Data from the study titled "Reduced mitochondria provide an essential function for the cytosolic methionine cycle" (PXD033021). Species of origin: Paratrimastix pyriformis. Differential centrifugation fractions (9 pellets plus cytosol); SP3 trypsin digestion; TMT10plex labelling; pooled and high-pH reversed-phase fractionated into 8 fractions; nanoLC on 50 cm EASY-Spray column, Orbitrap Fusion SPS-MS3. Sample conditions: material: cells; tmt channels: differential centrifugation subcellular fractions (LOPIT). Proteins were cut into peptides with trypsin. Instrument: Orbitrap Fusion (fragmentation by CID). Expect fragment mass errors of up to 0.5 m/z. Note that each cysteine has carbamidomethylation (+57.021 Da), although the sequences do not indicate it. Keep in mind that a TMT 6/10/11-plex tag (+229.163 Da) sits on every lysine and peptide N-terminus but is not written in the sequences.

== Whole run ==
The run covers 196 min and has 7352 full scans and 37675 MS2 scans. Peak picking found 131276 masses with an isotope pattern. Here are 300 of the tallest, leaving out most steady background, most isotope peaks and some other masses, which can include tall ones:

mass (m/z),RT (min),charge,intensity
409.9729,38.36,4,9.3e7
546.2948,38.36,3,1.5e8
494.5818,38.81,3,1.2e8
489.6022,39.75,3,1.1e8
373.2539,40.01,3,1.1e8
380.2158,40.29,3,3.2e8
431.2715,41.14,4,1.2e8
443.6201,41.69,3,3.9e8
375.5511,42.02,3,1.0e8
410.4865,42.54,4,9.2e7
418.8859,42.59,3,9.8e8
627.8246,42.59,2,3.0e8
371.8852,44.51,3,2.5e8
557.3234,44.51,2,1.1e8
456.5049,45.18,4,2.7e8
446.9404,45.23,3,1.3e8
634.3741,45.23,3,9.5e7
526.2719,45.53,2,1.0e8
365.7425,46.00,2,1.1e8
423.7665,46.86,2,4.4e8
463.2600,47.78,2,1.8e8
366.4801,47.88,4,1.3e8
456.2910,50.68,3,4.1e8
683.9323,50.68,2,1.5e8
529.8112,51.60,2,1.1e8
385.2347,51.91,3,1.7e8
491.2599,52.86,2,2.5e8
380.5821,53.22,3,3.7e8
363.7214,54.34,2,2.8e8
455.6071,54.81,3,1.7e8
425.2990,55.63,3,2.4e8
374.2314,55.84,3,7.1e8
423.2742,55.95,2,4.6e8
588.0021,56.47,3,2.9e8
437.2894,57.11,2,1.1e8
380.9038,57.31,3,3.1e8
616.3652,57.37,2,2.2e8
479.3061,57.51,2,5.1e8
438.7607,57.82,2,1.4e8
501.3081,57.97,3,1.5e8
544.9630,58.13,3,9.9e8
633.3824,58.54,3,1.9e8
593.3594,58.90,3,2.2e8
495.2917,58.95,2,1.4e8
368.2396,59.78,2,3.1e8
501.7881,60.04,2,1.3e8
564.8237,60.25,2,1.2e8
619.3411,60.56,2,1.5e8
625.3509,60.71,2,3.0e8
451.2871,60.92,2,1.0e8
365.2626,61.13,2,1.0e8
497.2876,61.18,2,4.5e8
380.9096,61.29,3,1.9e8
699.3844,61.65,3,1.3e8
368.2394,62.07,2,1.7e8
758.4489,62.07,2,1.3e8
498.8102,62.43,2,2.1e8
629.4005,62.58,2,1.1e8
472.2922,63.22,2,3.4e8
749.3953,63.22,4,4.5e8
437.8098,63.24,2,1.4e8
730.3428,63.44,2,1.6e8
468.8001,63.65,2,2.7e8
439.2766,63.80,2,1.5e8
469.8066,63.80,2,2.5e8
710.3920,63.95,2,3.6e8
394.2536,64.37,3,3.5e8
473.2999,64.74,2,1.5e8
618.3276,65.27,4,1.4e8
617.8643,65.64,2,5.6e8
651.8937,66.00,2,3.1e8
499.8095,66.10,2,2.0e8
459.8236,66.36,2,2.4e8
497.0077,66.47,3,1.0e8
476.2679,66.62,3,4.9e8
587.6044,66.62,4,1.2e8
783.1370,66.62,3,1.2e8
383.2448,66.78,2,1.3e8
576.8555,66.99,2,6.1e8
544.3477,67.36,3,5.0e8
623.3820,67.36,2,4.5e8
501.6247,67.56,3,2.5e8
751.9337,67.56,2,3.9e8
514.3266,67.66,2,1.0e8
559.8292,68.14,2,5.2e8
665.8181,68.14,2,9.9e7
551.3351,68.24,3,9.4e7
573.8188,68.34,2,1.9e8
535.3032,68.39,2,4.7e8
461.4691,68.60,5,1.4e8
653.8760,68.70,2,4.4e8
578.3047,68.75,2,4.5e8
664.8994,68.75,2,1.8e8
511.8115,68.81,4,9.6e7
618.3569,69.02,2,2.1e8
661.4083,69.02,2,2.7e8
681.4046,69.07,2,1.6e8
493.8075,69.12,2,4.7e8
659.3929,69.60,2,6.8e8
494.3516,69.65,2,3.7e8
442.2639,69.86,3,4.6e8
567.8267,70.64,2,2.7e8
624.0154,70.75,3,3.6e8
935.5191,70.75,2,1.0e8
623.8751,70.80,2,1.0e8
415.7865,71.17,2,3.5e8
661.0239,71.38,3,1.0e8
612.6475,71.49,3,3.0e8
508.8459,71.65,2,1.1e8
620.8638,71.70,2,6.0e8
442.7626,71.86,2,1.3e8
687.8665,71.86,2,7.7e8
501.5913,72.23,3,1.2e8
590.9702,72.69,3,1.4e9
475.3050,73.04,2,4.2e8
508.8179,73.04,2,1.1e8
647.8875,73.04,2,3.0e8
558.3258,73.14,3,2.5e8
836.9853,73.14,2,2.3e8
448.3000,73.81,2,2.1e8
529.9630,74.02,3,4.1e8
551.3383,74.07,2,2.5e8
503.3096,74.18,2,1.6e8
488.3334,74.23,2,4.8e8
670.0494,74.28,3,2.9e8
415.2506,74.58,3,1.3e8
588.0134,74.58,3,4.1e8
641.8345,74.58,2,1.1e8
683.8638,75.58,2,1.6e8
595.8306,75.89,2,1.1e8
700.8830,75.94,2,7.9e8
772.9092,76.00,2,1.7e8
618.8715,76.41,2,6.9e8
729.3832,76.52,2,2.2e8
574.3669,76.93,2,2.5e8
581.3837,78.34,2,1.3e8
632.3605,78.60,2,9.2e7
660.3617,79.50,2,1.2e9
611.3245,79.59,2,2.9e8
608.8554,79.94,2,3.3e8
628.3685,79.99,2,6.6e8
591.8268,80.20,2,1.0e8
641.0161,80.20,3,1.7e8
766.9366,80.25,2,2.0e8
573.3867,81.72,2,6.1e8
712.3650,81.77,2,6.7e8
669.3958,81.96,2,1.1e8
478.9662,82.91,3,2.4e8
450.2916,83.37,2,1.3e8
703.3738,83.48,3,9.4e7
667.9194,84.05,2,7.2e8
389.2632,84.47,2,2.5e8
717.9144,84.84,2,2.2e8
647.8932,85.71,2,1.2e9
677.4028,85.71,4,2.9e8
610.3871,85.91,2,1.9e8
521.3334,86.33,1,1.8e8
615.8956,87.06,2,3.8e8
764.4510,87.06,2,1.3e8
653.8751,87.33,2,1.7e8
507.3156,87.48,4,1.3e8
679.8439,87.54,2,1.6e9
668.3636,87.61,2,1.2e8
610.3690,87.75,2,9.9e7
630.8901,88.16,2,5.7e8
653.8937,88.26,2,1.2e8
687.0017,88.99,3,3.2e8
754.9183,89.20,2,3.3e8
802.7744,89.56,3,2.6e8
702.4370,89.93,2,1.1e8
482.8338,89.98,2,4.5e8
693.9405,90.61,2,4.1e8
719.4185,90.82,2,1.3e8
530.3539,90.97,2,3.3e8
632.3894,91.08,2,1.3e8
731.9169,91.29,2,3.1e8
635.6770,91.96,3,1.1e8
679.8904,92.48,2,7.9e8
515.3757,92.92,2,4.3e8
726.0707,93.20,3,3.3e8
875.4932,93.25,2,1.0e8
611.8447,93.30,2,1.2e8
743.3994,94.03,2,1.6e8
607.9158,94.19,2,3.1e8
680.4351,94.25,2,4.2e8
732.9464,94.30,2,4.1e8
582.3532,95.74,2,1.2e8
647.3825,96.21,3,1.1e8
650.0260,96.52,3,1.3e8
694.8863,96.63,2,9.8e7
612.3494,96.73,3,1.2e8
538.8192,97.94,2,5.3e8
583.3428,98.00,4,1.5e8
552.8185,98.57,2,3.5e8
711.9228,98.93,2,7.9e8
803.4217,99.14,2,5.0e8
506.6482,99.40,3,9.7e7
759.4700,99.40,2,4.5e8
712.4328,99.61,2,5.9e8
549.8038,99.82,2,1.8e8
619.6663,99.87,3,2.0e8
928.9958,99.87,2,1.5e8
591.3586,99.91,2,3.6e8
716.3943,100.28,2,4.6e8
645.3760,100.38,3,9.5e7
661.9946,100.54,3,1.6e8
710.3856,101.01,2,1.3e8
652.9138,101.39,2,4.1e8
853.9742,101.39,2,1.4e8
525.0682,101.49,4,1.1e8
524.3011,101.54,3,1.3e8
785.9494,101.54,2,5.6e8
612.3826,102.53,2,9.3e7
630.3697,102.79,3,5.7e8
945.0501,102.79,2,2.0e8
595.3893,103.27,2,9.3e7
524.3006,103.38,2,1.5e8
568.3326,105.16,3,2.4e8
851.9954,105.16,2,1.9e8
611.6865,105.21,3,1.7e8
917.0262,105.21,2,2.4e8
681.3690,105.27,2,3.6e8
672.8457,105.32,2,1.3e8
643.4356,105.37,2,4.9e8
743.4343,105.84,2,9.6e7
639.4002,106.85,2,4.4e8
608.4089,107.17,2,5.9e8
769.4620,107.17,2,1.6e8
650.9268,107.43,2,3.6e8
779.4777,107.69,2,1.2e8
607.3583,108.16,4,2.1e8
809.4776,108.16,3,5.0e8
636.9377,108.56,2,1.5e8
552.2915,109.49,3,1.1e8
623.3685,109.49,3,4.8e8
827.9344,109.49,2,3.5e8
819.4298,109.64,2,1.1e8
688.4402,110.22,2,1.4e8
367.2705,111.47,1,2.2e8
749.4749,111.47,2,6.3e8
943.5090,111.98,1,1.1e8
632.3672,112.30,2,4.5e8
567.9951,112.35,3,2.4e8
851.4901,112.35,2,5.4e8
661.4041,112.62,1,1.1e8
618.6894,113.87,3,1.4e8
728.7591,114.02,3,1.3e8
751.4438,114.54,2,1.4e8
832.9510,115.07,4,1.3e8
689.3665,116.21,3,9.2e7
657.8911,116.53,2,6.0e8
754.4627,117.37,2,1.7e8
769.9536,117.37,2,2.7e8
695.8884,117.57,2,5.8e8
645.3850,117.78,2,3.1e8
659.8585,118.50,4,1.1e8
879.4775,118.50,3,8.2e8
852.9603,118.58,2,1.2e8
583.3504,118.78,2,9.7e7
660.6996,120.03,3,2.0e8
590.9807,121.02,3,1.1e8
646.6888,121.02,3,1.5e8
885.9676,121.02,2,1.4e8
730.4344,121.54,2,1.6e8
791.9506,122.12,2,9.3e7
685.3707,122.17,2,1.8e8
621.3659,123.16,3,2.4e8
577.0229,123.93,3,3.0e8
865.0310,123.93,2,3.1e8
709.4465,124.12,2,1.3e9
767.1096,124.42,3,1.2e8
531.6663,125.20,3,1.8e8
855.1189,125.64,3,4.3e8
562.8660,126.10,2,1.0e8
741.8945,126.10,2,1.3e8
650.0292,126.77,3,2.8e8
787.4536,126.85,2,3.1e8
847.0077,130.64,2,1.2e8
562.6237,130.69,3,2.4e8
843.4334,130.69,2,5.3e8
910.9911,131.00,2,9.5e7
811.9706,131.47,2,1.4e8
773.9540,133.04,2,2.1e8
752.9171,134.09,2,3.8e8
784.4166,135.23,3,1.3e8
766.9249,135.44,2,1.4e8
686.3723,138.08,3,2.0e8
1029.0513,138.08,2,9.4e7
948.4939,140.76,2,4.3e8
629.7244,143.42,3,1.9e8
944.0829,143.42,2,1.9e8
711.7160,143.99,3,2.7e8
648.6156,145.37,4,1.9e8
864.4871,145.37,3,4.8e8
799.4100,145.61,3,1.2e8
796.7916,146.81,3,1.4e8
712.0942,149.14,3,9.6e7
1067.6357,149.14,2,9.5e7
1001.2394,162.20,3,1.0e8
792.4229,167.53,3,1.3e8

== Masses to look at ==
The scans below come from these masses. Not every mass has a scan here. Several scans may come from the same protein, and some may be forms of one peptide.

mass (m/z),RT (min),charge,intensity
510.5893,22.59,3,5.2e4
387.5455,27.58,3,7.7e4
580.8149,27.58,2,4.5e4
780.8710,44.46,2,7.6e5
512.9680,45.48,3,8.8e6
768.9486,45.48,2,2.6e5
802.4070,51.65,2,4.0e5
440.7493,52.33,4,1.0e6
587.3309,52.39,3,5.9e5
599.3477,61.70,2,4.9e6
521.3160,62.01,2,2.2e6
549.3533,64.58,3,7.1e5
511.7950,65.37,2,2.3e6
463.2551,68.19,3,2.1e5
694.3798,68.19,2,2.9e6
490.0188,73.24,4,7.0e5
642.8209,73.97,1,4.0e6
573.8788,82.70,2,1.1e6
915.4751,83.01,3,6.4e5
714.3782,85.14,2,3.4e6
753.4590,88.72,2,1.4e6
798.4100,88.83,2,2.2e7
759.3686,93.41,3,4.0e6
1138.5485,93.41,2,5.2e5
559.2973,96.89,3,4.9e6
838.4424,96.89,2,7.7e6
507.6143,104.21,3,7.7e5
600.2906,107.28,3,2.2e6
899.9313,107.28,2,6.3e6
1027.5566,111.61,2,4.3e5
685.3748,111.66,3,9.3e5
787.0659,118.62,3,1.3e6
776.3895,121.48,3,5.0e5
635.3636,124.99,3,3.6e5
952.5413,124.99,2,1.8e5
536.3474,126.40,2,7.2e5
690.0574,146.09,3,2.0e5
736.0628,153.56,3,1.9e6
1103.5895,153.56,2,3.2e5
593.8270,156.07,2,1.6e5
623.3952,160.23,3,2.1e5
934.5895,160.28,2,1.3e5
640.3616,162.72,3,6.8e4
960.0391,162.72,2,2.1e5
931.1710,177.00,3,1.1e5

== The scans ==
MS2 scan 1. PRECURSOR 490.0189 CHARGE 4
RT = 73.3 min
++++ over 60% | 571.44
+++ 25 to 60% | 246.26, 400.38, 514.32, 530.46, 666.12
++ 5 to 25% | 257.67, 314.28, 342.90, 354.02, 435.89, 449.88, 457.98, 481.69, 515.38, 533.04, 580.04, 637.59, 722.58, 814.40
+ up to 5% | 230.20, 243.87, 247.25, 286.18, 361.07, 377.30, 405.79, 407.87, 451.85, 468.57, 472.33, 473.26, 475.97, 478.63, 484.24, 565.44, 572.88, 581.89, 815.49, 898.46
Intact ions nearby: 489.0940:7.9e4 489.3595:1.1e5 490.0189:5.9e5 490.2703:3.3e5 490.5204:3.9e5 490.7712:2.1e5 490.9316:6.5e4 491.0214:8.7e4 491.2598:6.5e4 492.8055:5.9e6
Suggested sequence: FHLGDVPKEDDAR
Probability correct: 0.99
Not ruled out: -
Protein: Uncharacterized protein (PAPYR_9049, A0ABQ8UC21)
Marked peaks: 246.26 -> y2; 257.67 -> b2++; 314.28 -> b3++; 342.90 -> b4++; 361.07 -> y3; 377.30 -> b1; 400.38 -> b5++; 449.88 -> b6++; 481.69 -> y6++; 514.32 -> b2; 515.38 -> b2 isotope; 530.46 -> y7++; 571.44 -> b11+++; 580.04 -> y8++; 637.59 -> y9++; 666.12 -> y10++; 722.58 -> y11++; 898.46 -> b6

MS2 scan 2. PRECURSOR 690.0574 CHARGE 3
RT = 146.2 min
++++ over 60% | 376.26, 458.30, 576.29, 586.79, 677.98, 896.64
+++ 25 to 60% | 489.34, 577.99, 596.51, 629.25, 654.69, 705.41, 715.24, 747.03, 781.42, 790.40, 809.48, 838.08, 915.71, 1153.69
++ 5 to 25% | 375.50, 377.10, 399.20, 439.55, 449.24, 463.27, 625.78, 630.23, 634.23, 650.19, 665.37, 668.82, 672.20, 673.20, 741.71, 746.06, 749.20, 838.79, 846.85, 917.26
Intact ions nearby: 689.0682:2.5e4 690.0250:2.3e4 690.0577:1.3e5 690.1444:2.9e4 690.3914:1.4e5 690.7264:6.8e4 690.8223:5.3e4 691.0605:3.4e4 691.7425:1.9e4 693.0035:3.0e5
Suggested sequence: LFFATSPCPLESLK
Probability correct: 0.99
Not ruled out: -
Protein: General transcription factor IIH subunit 4 (PAPYR_2887, A0ABQ8UTI2)
Marked peaks: 376.26 -> y1; 377.10 -> y1 isotope; 458.30 -> y6++; 489.34 -> y2; 576.29 -> y3; 586.79 -> y8++; 625.78 -> b9++; 705.41 -> y4; 747.03 -> b11++; 790.40 -> b12++ or y12++; 809.48 -> b5; 838.08 -> b13-H2O++; 846.85 -> b13++; 896.64 -> b6; 915.71 -> y6; 1153.69 -> b8

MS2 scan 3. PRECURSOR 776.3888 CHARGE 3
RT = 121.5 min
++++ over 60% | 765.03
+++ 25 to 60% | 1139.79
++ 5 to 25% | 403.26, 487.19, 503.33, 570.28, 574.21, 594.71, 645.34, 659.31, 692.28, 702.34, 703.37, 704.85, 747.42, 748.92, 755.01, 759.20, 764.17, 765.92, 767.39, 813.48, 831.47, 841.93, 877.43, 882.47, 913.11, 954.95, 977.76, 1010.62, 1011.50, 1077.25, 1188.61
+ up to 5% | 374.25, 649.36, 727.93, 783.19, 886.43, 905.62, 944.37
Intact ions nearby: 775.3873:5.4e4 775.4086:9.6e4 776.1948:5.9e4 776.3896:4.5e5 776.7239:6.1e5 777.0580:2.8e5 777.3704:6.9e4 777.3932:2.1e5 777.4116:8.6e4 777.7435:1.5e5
Suggested sequence: FYNEVQEPFLEGAAEQAR
Probability correct: 0.99
Not ruled out: -
Protein: Ubiquitin family protein (PAPYR_5220, A0ABQ8UI77)
Marked peaks: 374.25 -> y3; 503.33 -> y4; 574.21 -> y5; 594.71 -> y11++; 645.34 -> y6; 659.31 -> y12++; 692.28 -> b9++; 702.34 -> y7; 703.37 -> y7 isotope; 748.92 -> b10++; 813.48 -> b11++ or y8-H2O; 831.47 -> y8; 841.93 -> b12++; 877.43 -> b13++; 882.47 -> b5; 913.11 -> b14++; 977.76 -> b15++; 1010.62 -> b6; 1077.25 -> b17++; 1139.79 -> b7; 1188.61 -> y11

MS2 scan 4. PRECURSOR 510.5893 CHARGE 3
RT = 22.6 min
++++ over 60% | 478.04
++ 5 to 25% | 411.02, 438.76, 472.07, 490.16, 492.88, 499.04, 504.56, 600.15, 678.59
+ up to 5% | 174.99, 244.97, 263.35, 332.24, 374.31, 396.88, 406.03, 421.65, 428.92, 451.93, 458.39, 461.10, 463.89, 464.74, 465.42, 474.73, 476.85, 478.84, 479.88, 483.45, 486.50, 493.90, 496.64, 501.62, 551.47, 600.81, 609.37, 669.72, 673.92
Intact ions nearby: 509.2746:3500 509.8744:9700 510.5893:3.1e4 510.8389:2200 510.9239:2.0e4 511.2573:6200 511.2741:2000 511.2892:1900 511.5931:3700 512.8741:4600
Suggested sequence: unknown

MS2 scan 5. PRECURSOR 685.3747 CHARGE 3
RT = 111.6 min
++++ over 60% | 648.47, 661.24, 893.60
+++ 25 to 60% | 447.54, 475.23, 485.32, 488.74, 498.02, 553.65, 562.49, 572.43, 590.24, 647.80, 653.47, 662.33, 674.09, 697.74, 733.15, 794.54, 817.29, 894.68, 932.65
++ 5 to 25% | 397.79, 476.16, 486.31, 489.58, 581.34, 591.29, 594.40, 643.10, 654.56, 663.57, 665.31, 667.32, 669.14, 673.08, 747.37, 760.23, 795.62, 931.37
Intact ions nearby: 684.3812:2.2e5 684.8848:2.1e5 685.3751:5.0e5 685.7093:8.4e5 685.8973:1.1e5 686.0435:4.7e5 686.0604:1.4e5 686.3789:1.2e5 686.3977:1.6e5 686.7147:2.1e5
Suggested sequence: VGVPVLVTENGVADGQDR
Probability correct: 0.99
Not ruled out: -
Protein: Glycoside hydrolase family 1 protein (PAPYR_8493, A0ABQ8UAH9)
Marked peaks: 475.23 -> y4; 476.16 -> y4 isotope; 485.32 -> b3; 486.31 -> b3 isotope; 498.02 -> b8++; 562.49 -> b9++; 581.34 -> y11++; 590.24 -> y5; 591.29 -> y5 isotope; 647.80 -> b11++; 661.24 -> y6; 662.33 -> y6 isotope; 697.74 -> b12++; 733.15 -> b13++; 760.23 -> y7; 794.54 -> b6; 795.62 -> b6 isotope; 817.29 -> y8; 893.60 -> b7; 894.68 -> b7 isotope; 931.37 -> y9

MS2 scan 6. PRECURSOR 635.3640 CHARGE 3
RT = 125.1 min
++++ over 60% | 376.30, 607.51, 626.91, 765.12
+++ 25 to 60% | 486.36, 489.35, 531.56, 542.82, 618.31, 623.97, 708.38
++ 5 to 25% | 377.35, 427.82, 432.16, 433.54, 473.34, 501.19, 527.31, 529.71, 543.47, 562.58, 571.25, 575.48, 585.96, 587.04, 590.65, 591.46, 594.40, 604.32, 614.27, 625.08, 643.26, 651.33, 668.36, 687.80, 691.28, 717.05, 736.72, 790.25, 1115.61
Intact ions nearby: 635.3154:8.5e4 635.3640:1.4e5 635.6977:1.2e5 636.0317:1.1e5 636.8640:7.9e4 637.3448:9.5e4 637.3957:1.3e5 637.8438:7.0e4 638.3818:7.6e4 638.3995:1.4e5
Suggested sequence: VNSLQEALESDLK
Probability correct: 0.99
Not ruled out: -
Protein: Dynein assembly factor 3 (PAPYR_8006, A0ABQ8UBP4)
Marked peaks: 376.30 -> y1; 377.35 -> y1 isotope; 486.36 -> b7++; 489.35 -> y2; 542.82 -> b8++; 604.32 -> y3; 607.51 -> b9++; 643.26 -> b4; 651.33 -> b10++; 687.80 -> y10++; 691.28 -> y4; 708.38 -> b11++; 765.12 -> b12++

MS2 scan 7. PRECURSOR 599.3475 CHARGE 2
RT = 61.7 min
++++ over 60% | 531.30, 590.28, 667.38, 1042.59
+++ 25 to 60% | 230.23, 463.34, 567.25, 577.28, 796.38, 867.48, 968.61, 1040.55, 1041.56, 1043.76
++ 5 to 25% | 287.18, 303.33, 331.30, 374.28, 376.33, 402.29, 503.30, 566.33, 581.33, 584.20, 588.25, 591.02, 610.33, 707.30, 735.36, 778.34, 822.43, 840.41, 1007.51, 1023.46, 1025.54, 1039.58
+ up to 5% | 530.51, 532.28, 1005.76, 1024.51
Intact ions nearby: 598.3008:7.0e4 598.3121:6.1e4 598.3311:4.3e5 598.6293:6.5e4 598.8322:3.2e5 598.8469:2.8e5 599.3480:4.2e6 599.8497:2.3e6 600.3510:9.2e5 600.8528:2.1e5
Suggested sequence: TAEGFSK
Probability correct: 0.99
Not ruled out: -
Protein: Oligoendopeptidase f (PAPYR_5209, A0ABQ8UMJ6)
Marked peaks: 303.33 -> a1; 331.30 -> b1; 374.28 -> a2; 376.33 -> y1; 402.29 -> b2; 463.34 -> y2; 503.30 -> a3; 531.30 -> b3; 532.28 -> b3 isotope; 588.25 -> b4; 590.28 -> precursor-H2O++; 610.33 -> y3; 667.38 -> y4; 735.36 -> b5; 778.34 -> y5-H2O; 796.38 -> y5; 822.43 -> b6; 867.48 -> y6

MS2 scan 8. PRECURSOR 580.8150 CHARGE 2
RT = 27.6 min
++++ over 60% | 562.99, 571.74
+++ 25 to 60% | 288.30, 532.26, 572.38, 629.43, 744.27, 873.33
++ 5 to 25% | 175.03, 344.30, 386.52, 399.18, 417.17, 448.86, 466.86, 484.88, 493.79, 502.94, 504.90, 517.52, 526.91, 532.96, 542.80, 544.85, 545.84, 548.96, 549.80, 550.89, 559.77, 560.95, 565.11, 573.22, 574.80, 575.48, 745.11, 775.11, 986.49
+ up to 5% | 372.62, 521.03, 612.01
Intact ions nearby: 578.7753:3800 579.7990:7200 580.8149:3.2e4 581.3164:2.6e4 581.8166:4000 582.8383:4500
Suggested sequence: RQDDEIR
Probability correct: 0.95
Not ruled out: -
Protein: Dynein assembly factor 3 (PAPYR_8006, A0ABQ8UBP4)
Marked peaks: 175.03 -> y1; 288.30 -> y2; 372.62 -> b4++; 399.18 -> y3-H2O; 417.17 -> y3; 493.79 -> b6++; 532.26 -> y4; 571.74 -> precursor-H2O++; 629.43 -> b3; 744.27 -> b4; 745.11 -> b4 isotope; 873.33 -> b5; 986.49 -> b6

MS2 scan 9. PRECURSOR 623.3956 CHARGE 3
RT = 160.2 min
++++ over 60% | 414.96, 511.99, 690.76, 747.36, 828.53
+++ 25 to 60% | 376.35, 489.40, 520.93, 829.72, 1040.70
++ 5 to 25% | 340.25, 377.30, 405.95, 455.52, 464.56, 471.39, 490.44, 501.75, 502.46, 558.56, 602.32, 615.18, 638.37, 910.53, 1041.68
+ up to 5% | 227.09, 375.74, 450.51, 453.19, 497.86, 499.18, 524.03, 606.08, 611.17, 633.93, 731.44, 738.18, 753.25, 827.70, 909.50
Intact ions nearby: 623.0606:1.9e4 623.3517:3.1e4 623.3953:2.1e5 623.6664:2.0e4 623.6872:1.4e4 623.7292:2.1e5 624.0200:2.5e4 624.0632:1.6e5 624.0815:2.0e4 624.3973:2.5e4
Suggested sequence: VVPLMGTLPELLK
Probability correct: 0.99
Not ruled out: -
Protein: Dynein assembly factor 3 (PAPYR_8006, A0ABQ8UBP4)
Marked peaks: 376.35 -> y1; 377.30 -> y1 isotope; 414.96 -> y5++; 455.52 -> b7-H2O++; 464.56 -> b7++; 489.40 -> y2; 490.44 -> y2 isotope; 511.99 -> b8-H2O++; 520.93 -> b8++; 602.32 -> y3; 633.93 -> b10++; 638.37 -> b4; 690.76 -> b11++; 731.44 -> y4; 738.18 -> b12-H2O++; 747.36 -> b12++; 828.53 -> y5; 829.72 -> y5 isotope; 909.50 -> b7-H2O; 1040.70 -> b8

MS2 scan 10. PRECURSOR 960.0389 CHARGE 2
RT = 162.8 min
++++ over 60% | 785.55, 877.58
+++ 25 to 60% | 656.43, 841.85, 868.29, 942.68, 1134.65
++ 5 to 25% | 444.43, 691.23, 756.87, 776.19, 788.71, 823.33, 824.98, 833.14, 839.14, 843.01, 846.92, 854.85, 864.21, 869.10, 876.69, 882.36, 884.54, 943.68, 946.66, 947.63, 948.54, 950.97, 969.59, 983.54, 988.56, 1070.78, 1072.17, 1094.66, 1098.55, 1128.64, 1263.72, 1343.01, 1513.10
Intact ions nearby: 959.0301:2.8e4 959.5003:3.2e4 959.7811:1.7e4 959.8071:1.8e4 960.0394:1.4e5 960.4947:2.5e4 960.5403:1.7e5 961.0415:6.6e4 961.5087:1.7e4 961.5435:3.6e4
Suggested sequence: TILVEPTSGNTGIGLAF
Probability correct: 0.99
Not ruled out: -
Protein: Cysteine synthase (PAPYR_5938, A0ABQ8UGJ7)
Marked peaks: 444.43 -> b2; 656.43 -> b4; 785.55 -> b5; 854.85 -> a6; 950.97 -> precursor-H2O++; 1070.78 -> b8; 1134.65 -> y12; 1263.72 -> y13; 1513.10 -> b13

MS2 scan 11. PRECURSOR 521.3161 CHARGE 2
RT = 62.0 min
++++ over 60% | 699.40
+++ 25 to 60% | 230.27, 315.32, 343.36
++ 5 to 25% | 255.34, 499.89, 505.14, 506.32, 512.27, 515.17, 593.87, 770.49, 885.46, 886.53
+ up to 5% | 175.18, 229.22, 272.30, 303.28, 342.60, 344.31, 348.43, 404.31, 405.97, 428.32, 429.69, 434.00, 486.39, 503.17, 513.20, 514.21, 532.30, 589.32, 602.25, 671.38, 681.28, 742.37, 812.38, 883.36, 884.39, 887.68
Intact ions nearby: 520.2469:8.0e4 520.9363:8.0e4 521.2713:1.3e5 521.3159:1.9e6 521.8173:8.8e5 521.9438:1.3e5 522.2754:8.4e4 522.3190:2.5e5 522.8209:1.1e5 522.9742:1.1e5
Suggested sequence: IPSSGVPR
Probability correct: 0.98
Not ruled out: -
Protein: Thioredoxin domain-containing protein (PAPYR_6797, A0ABQ8UEE6)
Marked peaks: 175.18 -> y1; 272.30 -> y2; 315.32 -> a1; 343.36 -> b1; 428.32 -> y4; 512.27 -> precursor-H2O++; 671.38 -> b5; 699.40 -> y7; 770.49 -> b6

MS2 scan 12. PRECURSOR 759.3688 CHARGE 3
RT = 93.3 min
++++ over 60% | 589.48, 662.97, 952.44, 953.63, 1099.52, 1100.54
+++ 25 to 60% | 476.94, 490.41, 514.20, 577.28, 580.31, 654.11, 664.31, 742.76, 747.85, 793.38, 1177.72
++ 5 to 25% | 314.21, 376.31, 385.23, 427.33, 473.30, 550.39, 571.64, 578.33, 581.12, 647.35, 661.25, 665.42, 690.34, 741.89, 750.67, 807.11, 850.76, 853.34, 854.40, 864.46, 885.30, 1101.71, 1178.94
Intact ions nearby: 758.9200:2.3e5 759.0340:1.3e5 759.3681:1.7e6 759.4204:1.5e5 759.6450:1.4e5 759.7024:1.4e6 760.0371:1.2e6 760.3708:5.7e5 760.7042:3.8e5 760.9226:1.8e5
Suggested sequence: ADNCYVFPTDAESSNK
Probability correct: 0.99
Not ruled out: -
Protein: MYND-type domain-containing protein (PAPYR_4119, A0ABQ8UKJ1)
Marked peaks: 376.31 -> y1; 427.33 -> b5++; 473.30 -> y2-NH3; 476.94 -> b6++; 490.41 -> y2; 550.39 -> b7++; 577.28 -> y3; 578.33 -> y3 isotope; 580.31 -> y9-H2O++; 589.48 -> y9++; 647.35 -> y4-NH3; 662.97 -> y10++; 664.31 -> y4; 665.42 -> y4 isotope; 690.34 -> b4; 742.76 -> b11++; 793.38 -> y5; 807.11 -> b12++; 850.76 -> b13++; 853.34 -> b5; 854.40 -> b5 isotope; 864.46 -> y6; 952.44 -> b6; 953.63 -> b6 isotope; 1099.52 -> b7; 1100.54 -> b7 isotope; 1177.72 -> y9

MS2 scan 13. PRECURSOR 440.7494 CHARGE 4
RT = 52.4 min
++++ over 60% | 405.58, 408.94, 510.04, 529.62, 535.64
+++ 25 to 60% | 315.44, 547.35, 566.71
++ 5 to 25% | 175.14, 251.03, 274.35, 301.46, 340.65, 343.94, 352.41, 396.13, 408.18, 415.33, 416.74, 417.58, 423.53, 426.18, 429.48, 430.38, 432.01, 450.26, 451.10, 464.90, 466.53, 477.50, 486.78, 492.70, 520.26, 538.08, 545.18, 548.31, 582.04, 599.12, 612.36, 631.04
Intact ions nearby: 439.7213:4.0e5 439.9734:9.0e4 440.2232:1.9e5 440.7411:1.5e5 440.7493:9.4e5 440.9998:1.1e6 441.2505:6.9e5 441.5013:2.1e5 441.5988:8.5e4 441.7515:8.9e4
Suggested sequence: RNEISVERPFQR
Probability correct: 0.99
Not ruled out: -
Protein: MYND-type domain-containing protein (PAPYR_4119, A0ABQ8UKJ1)
Marked peaks: 175.14 -> y1; 251.03 -> b2++; 274.35 -> y4++; 315.44 -> b3++; 352.41 -> y5++; 405.58 -> b8+++; 416.74 -> y6++; 450.26 -> y3; 464.90 -> b6++; 466.53 -> y7++; 486.78 -> b10+++; 510.04 -> y8++; 529.62 -> b7++ or b11+++; 547.35 -> y4; 548.31 -> y4 isotope; 566.71 -> y9++; 612.36 -> b3-NH3; 631.04 -> y10++

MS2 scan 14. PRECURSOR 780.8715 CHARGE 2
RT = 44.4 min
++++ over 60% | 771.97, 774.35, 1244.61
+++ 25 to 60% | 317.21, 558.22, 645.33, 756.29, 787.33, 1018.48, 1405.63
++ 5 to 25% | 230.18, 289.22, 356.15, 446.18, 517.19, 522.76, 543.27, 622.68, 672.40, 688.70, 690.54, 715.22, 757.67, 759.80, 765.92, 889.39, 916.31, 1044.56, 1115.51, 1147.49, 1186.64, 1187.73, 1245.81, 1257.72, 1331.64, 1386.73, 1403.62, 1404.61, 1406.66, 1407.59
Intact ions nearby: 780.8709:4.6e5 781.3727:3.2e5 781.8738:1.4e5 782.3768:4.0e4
Suggested sequence: SPEEDEQAAAER
Probability correct: 0.99
Not ruled out: -
Protein: ATP-dependent RNA helicase DEAH13 (PAPYR_4964, A0ABQ8UIW9)
Marked peaks: 289.22 -> a1; 317.21 -> b1; 446.18 -> y4; 517.19 -> y5; 543.27 -> b3; 622.68 -> y11++; 645.33 -> y6; 672.40 -> b4; 756.29 -> y7-H2O; 771.97 -> precursor-H2O++; 774.35 -> y7; 787.33 -> b5; 889.39 -> y8; 916.31 -> b6; 1018.48 -> y9; 1044.56 -> b7; 1115.51 -> b8; 1147.49 -> y10; 1186.64 -> b9; 1187.73 -> b9 isotope; 1244.61 -> y11; 1257.72 -> b10; 1386.73 -> b11

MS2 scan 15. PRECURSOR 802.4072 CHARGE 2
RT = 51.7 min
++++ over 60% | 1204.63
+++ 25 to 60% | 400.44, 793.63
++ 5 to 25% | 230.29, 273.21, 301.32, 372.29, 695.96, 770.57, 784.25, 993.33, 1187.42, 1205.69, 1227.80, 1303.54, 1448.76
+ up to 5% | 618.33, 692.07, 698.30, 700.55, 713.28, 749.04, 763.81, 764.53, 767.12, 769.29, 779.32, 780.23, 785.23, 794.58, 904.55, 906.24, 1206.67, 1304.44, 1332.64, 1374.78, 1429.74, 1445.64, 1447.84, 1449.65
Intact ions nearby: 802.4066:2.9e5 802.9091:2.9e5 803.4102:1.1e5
Suggested sequence: AVPNSAGSGQEAMR
Probability correct: 0.99
Not ruled out: -
Protein: Oligoendopeptidase f (PAPYR_5209, A0ABQ8UMJ6)
Marked peaks: 273.21 -> a1; 301.32 -> b1; 372.29 -> a2; 400.44 -> b2; 698.30 -> b5; 769.29 -> b6; 793.63 -> precursor-H2O++; 906.24 -> y9; 993.33 -> y10; 1187.42 -> y12-NH3; 1204.63 -> y12; 1205.69 -> y12 isotope; 1227.80 -> b11; 1303.54 -> y13; 1304.44 -> y13 isotope; 1429.74 -> b13

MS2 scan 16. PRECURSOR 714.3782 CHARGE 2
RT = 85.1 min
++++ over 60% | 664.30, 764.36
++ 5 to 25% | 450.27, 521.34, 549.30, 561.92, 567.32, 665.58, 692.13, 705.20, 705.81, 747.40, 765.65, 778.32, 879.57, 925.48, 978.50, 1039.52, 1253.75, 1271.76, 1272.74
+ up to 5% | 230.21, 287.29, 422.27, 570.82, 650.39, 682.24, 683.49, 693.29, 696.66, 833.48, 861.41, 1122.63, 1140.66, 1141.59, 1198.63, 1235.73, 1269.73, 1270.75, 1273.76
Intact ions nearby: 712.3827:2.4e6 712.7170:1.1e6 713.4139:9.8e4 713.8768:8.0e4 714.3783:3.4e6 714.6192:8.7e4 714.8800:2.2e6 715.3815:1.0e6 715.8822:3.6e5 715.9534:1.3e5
Suggested sequence: GYVN[+0.9840]NFNTLR
Probability correct: 0.99
Not ruled out: -
Protein: superoxide dismutase (PAPYR_9080, A0ABQ8UBS5)
Marked peaks: 287.29 -> b1; 422.27 -> a2; 450.27 -> b2; 521.34 -> a3; 549.30 -> b3; 650.39 -> y5; 664.30 -> b4; 705.20 -> precursor-H2O++; 747.40 -> y6-NH3; 764.36 -> y6; 778.32 -> b5; 861.41 -> y7-H2O; 879.57 -> y7; 925.48 -> b6; 978.50 -> y8; 1039.52 -> b7; 1122.63 -> b8-H2O; 1140.66 -> b8; 1235.73 -> b9-H2O; 1253.75 -> b9

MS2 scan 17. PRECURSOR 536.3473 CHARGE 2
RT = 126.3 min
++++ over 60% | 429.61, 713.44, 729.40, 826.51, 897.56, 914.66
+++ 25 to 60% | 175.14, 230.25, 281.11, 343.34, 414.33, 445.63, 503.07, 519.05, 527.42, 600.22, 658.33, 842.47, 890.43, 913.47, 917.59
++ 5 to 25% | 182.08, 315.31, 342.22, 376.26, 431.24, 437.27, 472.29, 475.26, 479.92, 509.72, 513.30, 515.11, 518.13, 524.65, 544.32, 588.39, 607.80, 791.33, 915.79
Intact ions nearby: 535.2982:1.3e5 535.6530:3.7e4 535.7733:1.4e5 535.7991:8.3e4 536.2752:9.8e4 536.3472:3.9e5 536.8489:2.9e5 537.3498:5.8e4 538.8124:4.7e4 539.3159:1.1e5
Suggested sequence: LAWLLAR
Probability correct: 0.99
Not ruled out: -
Protein: asparaginase (PAPYR_932, A0ABQ8UUV0)
Marked peaks: 175.14 -> y1; 315.31 -> a1; 342.22 -> y3-NH3; 343.34 -> b1; 414.33 -> b2; 472.29 -> y4; 527.42 -> precursor-H2O++; 600.22 -> b3; 658.33 -> y5; 713.44 -> b4; 729.40 -> y6; 826.51 -> b5; 897.56 -> b6

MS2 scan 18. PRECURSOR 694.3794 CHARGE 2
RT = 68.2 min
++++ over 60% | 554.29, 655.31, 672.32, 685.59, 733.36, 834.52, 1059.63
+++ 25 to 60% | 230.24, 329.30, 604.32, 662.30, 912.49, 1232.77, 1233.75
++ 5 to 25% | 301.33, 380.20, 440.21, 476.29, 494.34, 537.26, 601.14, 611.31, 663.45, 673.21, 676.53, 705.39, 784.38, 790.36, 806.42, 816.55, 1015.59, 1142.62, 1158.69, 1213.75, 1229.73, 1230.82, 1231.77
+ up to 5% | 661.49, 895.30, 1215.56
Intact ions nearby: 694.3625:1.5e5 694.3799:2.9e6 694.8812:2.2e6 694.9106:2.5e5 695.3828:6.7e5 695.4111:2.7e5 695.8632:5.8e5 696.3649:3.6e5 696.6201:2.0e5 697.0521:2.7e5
Suggested sequence: VFQETPPNAR
Probability correct: 0.99
Not ruled out: -
Protein: ATP-dependent RNA helicase DEAH13 (PAPYR_4964, A0ABQ8UIW9)
Marked peaks: 301.33 -> a1; 329.30 -> b1; 440.21 -> y4-NH3; 476.29 -> b2; 537.26 -> y5-NH3; 554.29 -> y5; 604.32 -> b3; 655.31 -> y6; 685.59 -> precursor-H2O++; 705.39 -> a4; 733.36 -> b4; 784.38 -> y7; 806.42 -> a5; 816.55 -> b5-H2O; 834.52 -> b5; 895.30 -> y8-NH3; 912.49 -> y8; 1059.63 -> y9; 1142.62 -> b8; 1213.75 -> b9

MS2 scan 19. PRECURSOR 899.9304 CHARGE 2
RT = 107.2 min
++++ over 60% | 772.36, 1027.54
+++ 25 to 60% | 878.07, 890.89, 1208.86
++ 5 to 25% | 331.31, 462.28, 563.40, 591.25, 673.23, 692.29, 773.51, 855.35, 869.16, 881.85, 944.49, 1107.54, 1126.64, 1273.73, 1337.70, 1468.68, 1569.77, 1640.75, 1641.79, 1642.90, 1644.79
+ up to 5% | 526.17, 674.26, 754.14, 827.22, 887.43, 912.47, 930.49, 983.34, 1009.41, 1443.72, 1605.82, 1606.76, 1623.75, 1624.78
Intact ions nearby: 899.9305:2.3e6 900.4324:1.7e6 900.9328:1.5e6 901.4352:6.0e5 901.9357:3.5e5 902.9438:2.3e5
Suggested sequence: TMETYGDVFSTYR
Probability correct: 0.99
Not ruled out: -
Protein: Uncharacterized protein (PAPYR_9204, A0ABQ8UDQ1)
Marked peaks: 331.31 -> b1; 462.28 -> b2; 526.17 -> y4; 563.40 -> a3; 591.25 -> b3; 673.23 -> y5; 692.29 -> b4; 772.36 -> y6; 773.51 -> y6 isotope; 855.35 -> b5; 887.43 -> y7; 890.89 -> precursor-H2O++; 912.47 -> b6; 944.49 -> y8; 1009.41 -> b7-H2O; 1027.54 -> b7; 1107.54 -> y9; 1126.64 -> b8; 1208.86 -> y10; 1273.73 -> b9; 1337.70 -> y11; 1443.72 -> b11-H2O; 1468.68 -> y12

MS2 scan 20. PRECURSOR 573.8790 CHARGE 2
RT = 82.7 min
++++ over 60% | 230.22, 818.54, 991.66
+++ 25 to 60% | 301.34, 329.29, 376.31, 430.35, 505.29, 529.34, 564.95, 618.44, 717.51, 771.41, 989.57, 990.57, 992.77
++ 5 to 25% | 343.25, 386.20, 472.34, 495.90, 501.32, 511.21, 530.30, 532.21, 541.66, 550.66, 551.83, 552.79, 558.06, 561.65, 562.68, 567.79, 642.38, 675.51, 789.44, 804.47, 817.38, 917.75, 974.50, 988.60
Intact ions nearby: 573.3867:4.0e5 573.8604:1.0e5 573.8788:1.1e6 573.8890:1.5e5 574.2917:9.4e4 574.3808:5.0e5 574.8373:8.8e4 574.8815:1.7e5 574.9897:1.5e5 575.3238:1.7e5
Suggested sequence: none found

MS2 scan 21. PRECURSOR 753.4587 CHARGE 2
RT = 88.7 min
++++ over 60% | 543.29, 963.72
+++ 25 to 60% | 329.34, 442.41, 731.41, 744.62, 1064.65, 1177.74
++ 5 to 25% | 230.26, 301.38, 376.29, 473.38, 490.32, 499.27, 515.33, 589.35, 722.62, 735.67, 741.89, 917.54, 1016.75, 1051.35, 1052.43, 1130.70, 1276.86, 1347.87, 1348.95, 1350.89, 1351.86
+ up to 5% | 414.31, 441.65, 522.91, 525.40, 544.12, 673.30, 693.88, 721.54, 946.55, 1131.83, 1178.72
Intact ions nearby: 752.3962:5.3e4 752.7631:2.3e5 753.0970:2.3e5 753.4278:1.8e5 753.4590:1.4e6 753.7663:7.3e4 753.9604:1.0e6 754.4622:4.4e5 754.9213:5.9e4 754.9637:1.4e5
Suggested sequence: VLTPNYVNK
Probability correct: 0.99
Not ruled out: -
Protein: asparaginase (PAPYR_932, A0ABQ8UUV0)
Marked peaks: 301.38 -> a1; 329.34 -> b1; 376.29 -> y1; 414.31 -> a2; 442.41 -> b2; 473.38 -> y2-NH3; 490.32 -> y2; 515.33 -> a3; 525.40 -> b3-H2O; 543.29 -> b3; 544.12 -> b3 isotope; 589.35 -> y3; 744.62 -> precursor-H2O++; 917.54 -> b6; 946.55 -> y6-NH3; 963.72 -> y6; 1016.75 -> b7; 1064.65 -> y7; 1130.70 -> b8; 1131.83 -> b8 isotope; 1177.74 -> y8; 1178.72 -> y8 isotope

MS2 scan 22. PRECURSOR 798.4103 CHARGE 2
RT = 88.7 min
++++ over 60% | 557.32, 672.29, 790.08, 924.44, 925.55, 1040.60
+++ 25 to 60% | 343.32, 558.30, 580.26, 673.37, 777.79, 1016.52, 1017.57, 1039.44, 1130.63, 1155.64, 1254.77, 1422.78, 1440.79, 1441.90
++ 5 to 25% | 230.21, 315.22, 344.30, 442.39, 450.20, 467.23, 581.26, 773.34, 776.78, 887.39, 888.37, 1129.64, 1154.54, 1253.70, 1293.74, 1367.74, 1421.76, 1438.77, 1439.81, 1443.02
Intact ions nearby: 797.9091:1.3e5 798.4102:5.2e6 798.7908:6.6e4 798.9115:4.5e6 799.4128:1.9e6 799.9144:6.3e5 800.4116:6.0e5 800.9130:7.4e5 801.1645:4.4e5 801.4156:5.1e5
Suggested sequence: LVDDTNEIYER
Probability correct: 0.99
Not ruled out: -
Protein: Oligoendopeptidase f (PAPYR_5209, A0ABQ8UMJ6)
Marked peaks: 315.22 -> a1; 343.32 -> b1; 442.39 -> b2; 450.20 -> y3-NH3; 467.23 -> y3; 557.32 -> b3; 558.30 -> b3 isotope; 580.26 -> y4; 672.29 -> b4; 773.34 -> b5; 887.39 -> b6; 924.44 -> y7; 1016.52 -> b7; 1039.44 -> y8; 1129.64 -> b8; 1154.54 -> y9; 1253.70 -> y10; 1421.76 -> b10

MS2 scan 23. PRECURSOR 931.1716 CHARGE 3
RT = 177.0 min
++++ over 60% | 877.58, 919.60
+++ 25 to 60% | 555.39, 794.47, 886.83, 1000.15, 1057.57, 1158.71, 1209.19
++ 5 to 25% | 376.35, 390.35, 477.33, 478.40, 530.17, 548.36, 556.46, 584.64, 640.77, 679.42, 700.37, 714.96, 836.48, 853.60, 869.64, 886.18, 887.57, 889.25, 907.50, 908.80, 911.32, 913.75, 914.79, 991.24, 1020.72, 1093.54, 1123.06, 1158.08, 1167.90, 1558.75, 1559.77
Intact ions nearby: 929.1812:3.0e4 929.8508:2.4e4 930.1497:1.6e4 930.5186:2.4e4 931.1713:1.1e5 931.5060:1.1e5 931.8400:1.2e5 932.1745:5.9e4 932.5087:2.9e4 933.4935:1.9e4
Suggested sequence: DPIPSTAQQLFENTLIDMATK
Probability correct: 0.99
Not ruled out: -
Protein: MYND-type domain-containing protein (PAPYR_4119, A0ABQ8UKJ1)
Marked peaks: 376.35 -> y1; 477.33 -> y2; 548.36 -> y3; 555.39 -> b3; 556.46 -> b3 isotope; 640.77 -> b10++; 679.42 -> y4; 794.47 -> y5; 886.83 -> b14++; 907.50 -> y6; 1020.72 -> y7; 1123.06 -> b18++; 1158.08 -> b19++

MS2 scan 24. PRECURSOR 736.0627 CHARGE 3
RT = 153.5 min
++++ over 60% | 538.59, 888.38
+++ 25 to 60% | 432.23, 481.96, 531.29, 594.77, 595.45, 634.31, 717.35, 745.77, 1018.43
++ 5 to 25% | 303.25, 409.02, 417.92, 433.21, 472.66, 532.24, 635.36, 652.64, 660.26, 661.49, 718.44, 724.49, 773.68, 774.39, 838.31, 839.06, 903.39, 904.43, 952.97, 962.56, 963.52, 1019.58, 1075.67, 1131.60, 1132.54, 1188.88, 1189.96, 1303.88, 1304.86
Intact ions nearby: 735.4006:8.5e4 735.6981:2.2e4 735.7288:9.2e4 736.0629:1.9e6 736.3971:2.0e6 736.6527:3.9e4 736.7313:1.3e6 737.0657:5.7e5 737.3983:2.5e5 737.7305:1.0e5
Suggested sequence: YVAAVTQLIDWGEVEQR
Probability correct: 0.99
Not ruled out: -
Protein: superoxide dismutase (PAPYR_9080, A0ABQ8UBS5)
Marked peaks: 303.25 -> y2; 417.92 -> b6++; 432.23 -> y3; 433.21 -> y3 isotope; 481.96 -> b7++; 531.29 -> y4; 532.24 -> y4 isotope; 538.59 -> b8++; 594.77 -> b9++; 634.31 -> b4; 635.36 -> b4 isotope; 652.64 -> b10++; 660.26 -> y5; 717.35 -> y6; 718.44 -> y6 isotope; 745.77 -> b11++; 774.39 -> b12++; 838.31 -> b13++; 888.38 -> b14++; 903.39 -> y7; 904.43 -> y7 isotope; 952.97 -> b15++; 962.56 -> b7; 1018.43 -> y8; 1019.58 -> y8 isotope; 1075.67 -> b8; 1131.60 -> y9; 1303.88 -> b10

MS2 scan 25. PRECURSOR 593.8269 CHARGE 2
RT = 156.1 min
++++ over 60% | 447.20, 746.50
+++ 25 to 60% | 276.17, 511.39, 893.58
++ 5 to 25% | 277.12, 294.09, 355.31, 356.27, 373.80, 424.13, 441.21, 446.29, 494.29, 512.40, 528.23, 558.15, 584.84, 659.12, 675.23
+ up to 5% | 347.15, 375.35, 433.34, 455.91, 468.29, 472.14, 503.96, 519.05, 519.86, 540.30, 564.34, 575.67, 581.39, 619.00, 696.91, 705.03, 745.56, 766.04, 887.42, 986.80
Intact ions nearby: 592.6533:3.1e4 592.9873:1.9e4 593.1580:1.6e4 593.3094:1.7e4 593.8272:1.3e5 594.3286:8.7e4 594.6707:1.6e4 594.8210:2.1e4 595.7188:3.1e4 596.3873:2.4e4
Suggested sequence: AVGAFAFQF
Probability correct: 0.99
Not ruled out: -
Protein: ATP-dependent RNA helicase DEAH13 (PAPYR_4964, A0ABQ8UIW9)
Marked peaks: 276.17 -> y2-H2O; 294.09 -> y2; 424.13 -> y3-NH3; 441.21 -> y3; 528.23 -> b4; 584.84 -> precursor-H2O++; 675.23 -> b5; 746.50 -> b6; 893.58 -> b7

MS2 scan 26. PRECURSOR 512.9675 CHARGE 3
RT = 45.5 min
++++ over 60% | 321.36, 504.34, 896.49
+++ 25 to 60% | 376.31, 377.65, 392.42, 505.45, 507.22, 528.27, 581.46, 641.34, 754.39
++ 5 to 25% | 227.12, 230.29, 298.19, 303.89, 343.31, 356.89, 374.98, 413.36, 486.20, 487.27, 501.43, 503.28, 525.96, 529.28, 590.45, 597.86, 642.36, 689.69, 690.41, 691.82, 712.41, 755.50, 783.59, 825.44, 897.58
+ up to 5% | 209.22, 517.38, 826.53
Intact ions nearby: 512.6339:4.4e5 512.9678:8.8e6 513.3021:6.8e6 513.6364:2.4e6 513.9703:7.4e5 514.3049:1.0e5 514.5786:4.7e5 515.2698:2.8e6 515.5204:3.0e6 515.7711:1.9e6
Suggested sequence: IGQPEAAHQK
Probability correct: 0.99
Not ruled out: -
Protein: Phosphatase PAP2 family protein (PAPYR_1976, A0ABQ8UQH2)
Marked peaks: 321.36 -> y3++; 343.31 -> b1; 356.89 -> y4++; 376.31 -> y1; 377.65 -> b5++; 392.42 -> y5++; 413.36 -> b6++; 487.27 -> y2-NH3; 504.34 -> y2; 507.22 -> precursor-H2O+++; 517.38 -> b8++; 528.27 -> b3; 529.28 -> b3 isotope; 581.46 -> b9++; 597.86 -> y9++; 641.34 -> y3; 642.36 -> y3 isotope; 712.41 -> y4; 754.39 -> b5; 755.50 -> b5 isotope; 783.59 -> y5; 825.44 -> b6; 826.53 -> b6 isotope; 896.49 -> b7; 897.58 -> b7 isotope

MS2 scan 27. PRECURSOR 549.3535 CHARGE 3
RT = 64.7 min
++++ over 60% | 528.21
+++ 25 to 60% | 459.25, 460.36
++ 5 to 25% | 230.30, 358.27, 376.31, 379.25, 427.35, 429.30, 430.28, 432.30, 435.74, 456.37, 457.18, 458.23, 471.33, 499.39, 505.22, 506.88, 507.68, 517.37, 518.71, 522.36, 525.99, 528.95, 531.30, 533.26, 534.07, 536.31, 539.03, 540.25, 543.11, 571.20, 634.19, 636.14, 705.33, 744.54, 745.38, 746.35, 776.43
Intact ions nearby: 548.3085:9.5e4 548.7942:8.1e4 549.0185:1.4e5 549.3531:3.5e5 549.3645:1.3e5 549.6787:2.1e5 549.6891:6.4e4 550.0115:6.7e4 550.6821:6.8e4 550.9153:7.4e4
Suggested sequence: KAVIAAEEK
Probability correct: 0.99
Not ruled out: -
Protein: Phosphatase PAP2 family protein (PAPYR_1976, A0ABQ8UQH2)
Marked peaks: 358.27 -> y1-H2O; 376.31 -> y1; 379.25 -> b3++; 435.74 -> b4++; 471.33 -> b5++; 505.22 -> y2; 506.88 -> b6++; 634.19 -> y3; 636.14 -> b8++; 705.33 -> y4; 776.43 -> y5

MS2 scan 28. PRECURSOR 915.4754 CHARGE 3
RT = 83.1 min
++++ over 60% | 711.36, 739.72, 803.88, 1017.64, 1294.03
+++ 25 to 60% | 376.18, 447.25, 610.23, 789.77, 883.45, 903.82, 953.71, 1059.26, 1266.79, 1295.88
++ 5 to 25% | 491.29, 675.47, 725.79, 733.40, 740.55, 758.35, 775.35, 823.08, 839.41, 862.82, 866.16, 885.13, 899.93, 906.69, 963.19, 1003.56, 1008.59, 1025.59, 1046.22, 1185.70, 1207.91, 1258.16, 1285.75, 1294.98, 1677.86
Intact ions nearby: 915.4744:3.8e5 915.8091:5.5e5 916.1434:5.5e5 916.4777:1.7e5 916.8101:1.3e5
Suggested sequence: TCAGRPGSLGYEQIDAQTYAK
Probability correct: 0.99
Not ruled out: -
Protein: Alpha-galactosidase (PAPYR_1006, A0ABQ8UV99)
Marked peaks: 376.18 -> y1; 447.25 -> y2; 491.29 -> b2; 610.23 -> y3; 675.47 -> b11++; 711.36 -> y4; 739.72 -> b12++; 758.35 -> b5-NH3; 775.35 -> b5; 803.88 -> b13++; 839.41 -> y5; 899.93 -> y14-NH3++ or y14-H2O++; 953.71 -> b16++; 1008.59 -> b17-H2O++; 1017.64 -> b17++; 1025.59 -> y7; 1059.26 -> b18-H2O++; 1207.91 -> y20++; 1266.79 -> y9

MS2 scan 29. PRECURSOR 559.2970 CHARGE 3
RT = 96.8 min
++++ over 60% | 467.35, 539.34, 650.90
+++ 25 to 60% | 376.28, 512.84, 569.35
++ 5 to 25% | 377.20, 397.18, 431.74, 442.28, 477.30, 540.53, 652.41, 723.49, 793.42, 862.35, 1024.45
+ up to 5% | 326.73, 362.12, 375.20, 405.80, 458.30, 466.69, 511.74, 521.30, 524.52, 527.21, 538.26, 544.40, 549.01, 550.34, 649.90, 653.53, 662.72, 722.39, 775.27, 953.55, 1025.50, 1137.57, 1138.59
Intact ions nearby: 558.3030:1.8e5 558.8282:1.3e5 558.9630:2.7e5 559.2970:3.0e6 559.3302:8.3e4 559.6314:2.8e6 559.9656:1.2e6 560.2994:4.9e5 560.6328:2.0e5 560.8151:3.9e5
Suggested sequence: SFEEACALYK
Probability correct: 0.99
Not ruled out: -
Protein: Oligoendopeptidase f (PAPYR_5209, A0ABQ8UMJ6)
Marked peaks: 326.73 -> y3++; 376.28 -> y1; 377.20 -> y1 isotope; 397.18 -> b5++; 442.28 -> y5++; 477.30 -> b6++; 512.84 -> b7++; 521.30 -> y2-H2O; 539.34 -> y2; 540.53 -> y2 isotope; 569.35 -> b8++; 650.90 -> b9++; 652.41 -> y3; 653.53 -> y3 isotope; 722.39 -> b4; 723.49 -> y4; 793.42 -> b5; 953.55 -> b6; 1024.45 -> b7; 1025.50 -> b7 isotope; 1137.57 -> b8; 1138.59 -> b8 isotope

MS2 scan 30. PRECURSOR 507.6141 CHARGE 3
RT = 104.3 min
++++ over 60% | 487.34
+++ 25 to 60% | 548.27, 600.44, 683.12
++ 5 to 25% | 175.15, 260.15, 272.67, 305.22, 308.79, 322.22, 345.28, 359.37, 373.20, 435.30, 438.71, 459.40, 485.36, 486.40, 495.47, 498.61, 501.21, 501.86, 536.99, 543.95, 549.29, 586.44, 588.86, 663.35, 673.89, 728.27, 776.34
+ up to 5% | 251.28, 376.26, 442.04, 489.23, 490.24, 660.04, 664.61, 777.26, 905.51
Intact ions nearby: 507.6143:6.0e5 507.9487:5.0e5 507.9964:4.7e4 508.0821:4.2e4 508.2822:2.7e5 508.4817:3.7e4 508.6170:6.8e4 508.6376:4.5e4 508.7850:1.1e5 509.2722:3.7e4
Suggested sequence: DRDELDLIFR
Probability correct: 0.99
Not ruled out: -
Protein: Dynein assembly factor 3 (PAPYR_8006, A0ABQ8UBP4)
Marked peaks: 175.15 -> y1; 251.28 -> b2++; 305.22 -> y2-NH3; 308.79 -> b3++; 322.22 -> y2; 345.28 -> b1; 373.20 -> b4++; 435.30 -> y3; 487.34 -> b6++; 501.21 -> b2; 543.95 -> b7++; 548.27 -> y4; 549.29 -> y4 isotope; 588.86 -> y9++; 600.44 -> b8++; 663.35 -> y5; 673.89 -> b9++; 728.27 -> b4-NH3; 776.34 -> y6; 905.51 -> y7

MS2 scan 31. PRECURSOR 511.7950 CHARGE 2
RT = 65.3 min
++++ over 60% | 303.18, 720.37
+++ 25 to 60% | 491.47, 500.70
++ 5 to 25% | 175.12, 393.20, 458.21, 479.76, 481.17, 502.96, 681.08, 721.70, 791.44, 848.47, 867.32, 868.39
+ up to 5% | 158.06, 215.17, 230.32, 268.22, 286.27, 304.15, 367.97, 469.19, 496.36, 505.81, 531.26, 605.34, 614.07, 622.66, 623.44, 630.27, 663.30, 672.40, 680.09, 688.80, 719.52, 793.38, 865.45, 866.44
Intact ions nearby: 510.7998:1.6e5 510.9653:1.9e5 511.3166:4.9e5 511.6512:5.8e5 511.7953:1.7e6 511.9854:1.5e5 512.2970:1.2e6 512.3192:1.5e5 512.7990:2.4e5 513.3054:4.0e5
Suggested sequence: YVIDAGR
Probability correct: 0.90
Not ruled out: -
Protein: ATP-dependent RNA helicase DEAH13 (PAPYR_4964, A0ABQ8UIW9)
Marked peaks: 158.06 -> y1-NH3; 175.12 -> y1; 215.17 -> y2-NH3; 303.18 -> y3; 393.20 -> b1; 502.96 -> precursor-H2O++; 531.26 -> y5; 605.34 -> b3; 630.27 -> y6; 720.37 -> b4; 791.44 -> b5; 848.47 -> b6

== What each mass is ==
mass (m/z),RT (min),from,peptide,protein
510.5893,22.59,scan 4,not assigned,-
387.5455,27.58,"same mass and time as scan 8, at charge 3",RQDDEIR,Dynein assembly factor 3 (A0ABQ8UBP4)
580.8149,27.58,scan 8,RQDDEIR,Dynein assembly factor 3 (A0ABQ8UBP4)
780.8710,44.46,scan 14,SPEEDEQAAAER,ATP-dependent RNA helicase DEAH13 (A0ABQ8UIW9)
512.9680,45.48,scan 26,IGQPEAAHQK,Phosphatase PAP2 family protein (A0ABQ8UQH2)
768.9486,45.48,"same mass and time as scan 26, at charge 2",IGQPEAAHQK,Phosphatase PAP2 family protein (A0ABQ8UQH2)
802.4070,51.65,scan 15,AVPNSAGSGQEAMR,Oligoendopeptidase f (A0ABQ8UMJ6)
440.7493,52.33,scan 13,RNEISVERPFQR,MYND-type domain-containing protein (A0ABQ8UKJ1)
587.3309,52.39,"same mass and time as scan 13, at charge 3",RNEISVERPFQR,MYND-type domain-containing protein (A0ABQ8UKJ1)
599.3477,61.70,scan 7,TAEGFSK,Oligoendopeptidase f (A0ABQ8UMJ6)
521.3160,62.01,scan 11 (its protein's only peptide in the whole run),IPSSGVPR,Thioredoxin domain-containing protein (A0ABQ8UEE6) (rests on one peptide)
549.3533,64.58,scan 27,KAVIAAEEK,Phosphatase PAP2 family protein (A0ABQ8UQH2)
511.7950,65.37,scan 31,YVIDAGR,ATP-dependent RNA helicase DEAH13 (A0ABQ8UIW9)
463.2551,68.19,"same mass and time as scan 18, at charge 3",VFQETPPNAR,ATP-dependent RNA helicase DEAH13 (A0ABQ8UIW9)
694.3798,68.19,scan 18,VFQETPPNAR,ATP-dependent RNA helicase DEAH13 (A0ABQ8UIW9)
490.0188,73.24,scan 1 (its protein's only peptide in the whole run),FHLGDVPKEDDAR,Uncharacterized protein (A0ABQ8UC21) (rests on one peptide)
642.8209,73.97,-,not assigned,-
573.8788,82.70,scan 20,not assigned,-
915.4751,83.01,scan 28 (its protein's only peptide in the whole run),TCAGRPGSLGYEQIDAQTYAK,Alpha-galactosidase (A0ABQ8UV99) (rests on one peptide)
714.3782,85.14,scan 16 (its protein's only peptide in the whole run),GYVN[+0.9840]NFNTLR,superoxide dismutase (A0ABQ8UBS5) (rests on one peptide)
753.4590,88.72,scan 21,VLTPNYVNK,asparaginase (A0ABQ8UUV0)
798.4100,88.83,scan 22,LVDDTNEIYER,Oligoendopeptidase f (A0ABQ8UMJ6)
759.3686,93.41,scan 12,ADNCYVFPTDAESSNK,MYND-type domain-containing protein (A0ABQ8UKJ1)
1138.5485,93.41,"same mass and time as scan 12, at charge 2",ADNCYVFPTDAESSNK,MYND-type domain-containing protein (A0ABQ8UKJ1)
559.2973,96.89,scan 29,SFEEACALYK,Oligoendopeptidase f (A0ABQ8UMJ6)
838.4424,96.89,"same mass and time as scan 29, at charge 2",SFEEACALYK,Oligoendopeptidase f (A0ABQ8UMJ6)
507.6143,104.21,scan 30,DRDELDLIFR,Dynein assembly factor 3 (A0ABQ8UBP4)
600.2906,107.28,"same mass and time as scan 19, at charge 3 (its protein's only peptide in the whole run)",TMETYGDVFSTYR,Uncharacterized protein (A0ABQ8UDQ1) (rests on one peptide)
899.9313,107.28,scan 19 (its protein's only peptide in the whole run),TMETYGDVFSTYR,Uncharacterized protein (A0ABQ8UDQ1) (rests on one peptide)
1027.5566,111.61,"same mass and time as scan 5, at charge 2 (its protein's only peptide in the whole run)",VGVPVLVTENGVADGQDR,Glycoside hydrolase family 1 protein (A0ABQ8UAH9) (rests on one peptide)
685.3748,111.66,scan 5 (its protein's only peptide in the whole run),VGVPVLVTENGVADGQDR,Glycoside hydrolase family 1 protein (A0ABQ8UAH9) (rests on one peptide)
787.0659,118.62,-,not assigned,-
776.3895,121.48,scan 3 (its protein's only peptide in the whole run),FYNEVQEPFLEGAAEQAR,Ubiquitin family protein (A0ABQ8UI77) (rests on one peptide)
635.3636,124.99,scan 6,VNSLQEALESDLK,Dynein assembly factor 3 (A0ABQ8UBP4)
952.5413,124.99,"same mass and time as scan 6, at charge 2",VNSLQEALESDLK,Dynein assembly factor 3 (A0ABQ8UBP4)
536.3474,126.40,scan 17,LAWLLAR,asparaginase (A0ABQ8UUV0)
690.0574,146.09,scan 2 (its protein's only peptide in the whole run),LFFATSPCPLESLK,General transcription factor IIH subunit 4 (A0ABQ8UTI2) (rests on one peptide)
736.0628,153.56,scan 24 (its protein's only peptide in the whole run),YVAAVTQLIDWGEVEQR,superoxide dismutase (A0ABQ8UBS5) (rests on one peptide)
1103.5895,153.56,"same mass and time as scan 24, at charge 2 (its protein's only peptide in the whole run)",YVAAVTQLIDWGEVEQR,superoxide dismutase (A0ABQ8UBS5) (rests on one peptide)
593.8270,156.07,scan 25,AVGAFAFQF,ATP-dependent RNA helicase DEAH13 (A0ABQ8UIW9)
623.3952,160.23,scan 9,VVPLMGTLPELLK,Dynein assembly factor 3 (A0ABQ8UBP4)
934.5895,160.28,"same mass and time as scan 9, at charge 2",VVPLMGTLPELLK,Dynein assembly factor 3 (A0ABQ8UBP4)
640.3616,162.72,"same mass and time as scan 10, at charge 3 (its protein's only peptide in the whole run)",TILVEPTSGNTGIGLAF,Cysteine synthase (A0ABQ8UGJ7) (rests on one peptide)
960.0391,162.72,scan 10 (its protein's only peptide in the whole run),TILVEPTSGNTGIGLAF,Cysteine synthase (A0ABQ8UGJ7) (rests on one peptide)
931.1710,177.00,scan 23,DPIPSTAQQLFENTLIDMATK,MYND-type domain-containing protein (A0ABQ8UKJ1)

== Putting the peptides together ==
- Scans 6, 8, 9 and 30: 4 peptides of Dynein assembly factor 3 (PAPYR_8006, A0ABQ8UBP4). These scans cover residues 159-168, 371-383, 571-577 and 614-626 of its 789 residues.
- Scans 7, 15, 22 and 29: 4 peptides of Oligoendopeptidase f (PAPYR_5209, A0ABQ8UMJ6). These scans cover residues 197-203, 213-223, 325-338 and 696-705 of its 716 residues.
- Scans 12, 13 and 23: 3 peptides of MYND-type domain-containing protein (PAPYR_4119, A0ABQ8UKJ1). These scans cover residues 73-88, 154-174 and 288-299 of its 406 residues.
- Scans 14, 18, 25 and 31: 4 peptides of ATP-dependent RNA helicase DEAH13 (PAPYR_4964, A0ABQ8UIW9). These scans cover residues 779-788, 808-814, 1063-1074 and 1116-1124 of its 1332 residues.
- Scans 16 and 24: 2 peptides of superoxide dismutase (PAPYR_9080, A0ABQ8UBS5). These scans cover residues 425-434 and 566-582 of its 596 residues.
- Scans 17 and 21: 2 peptides of asparaginase (PAPYR_932, A0ABQ8UUV0). These scans cover residues 27-35 and 347-353 of its 386 residues.
- Scans 26 and 27: 2 peptides of Phosphatase PAP2 family protein (PAPYR_1976, A0ABQ8UQH2). These scans cover residues 215-224 and 226-234 of its 236 residues.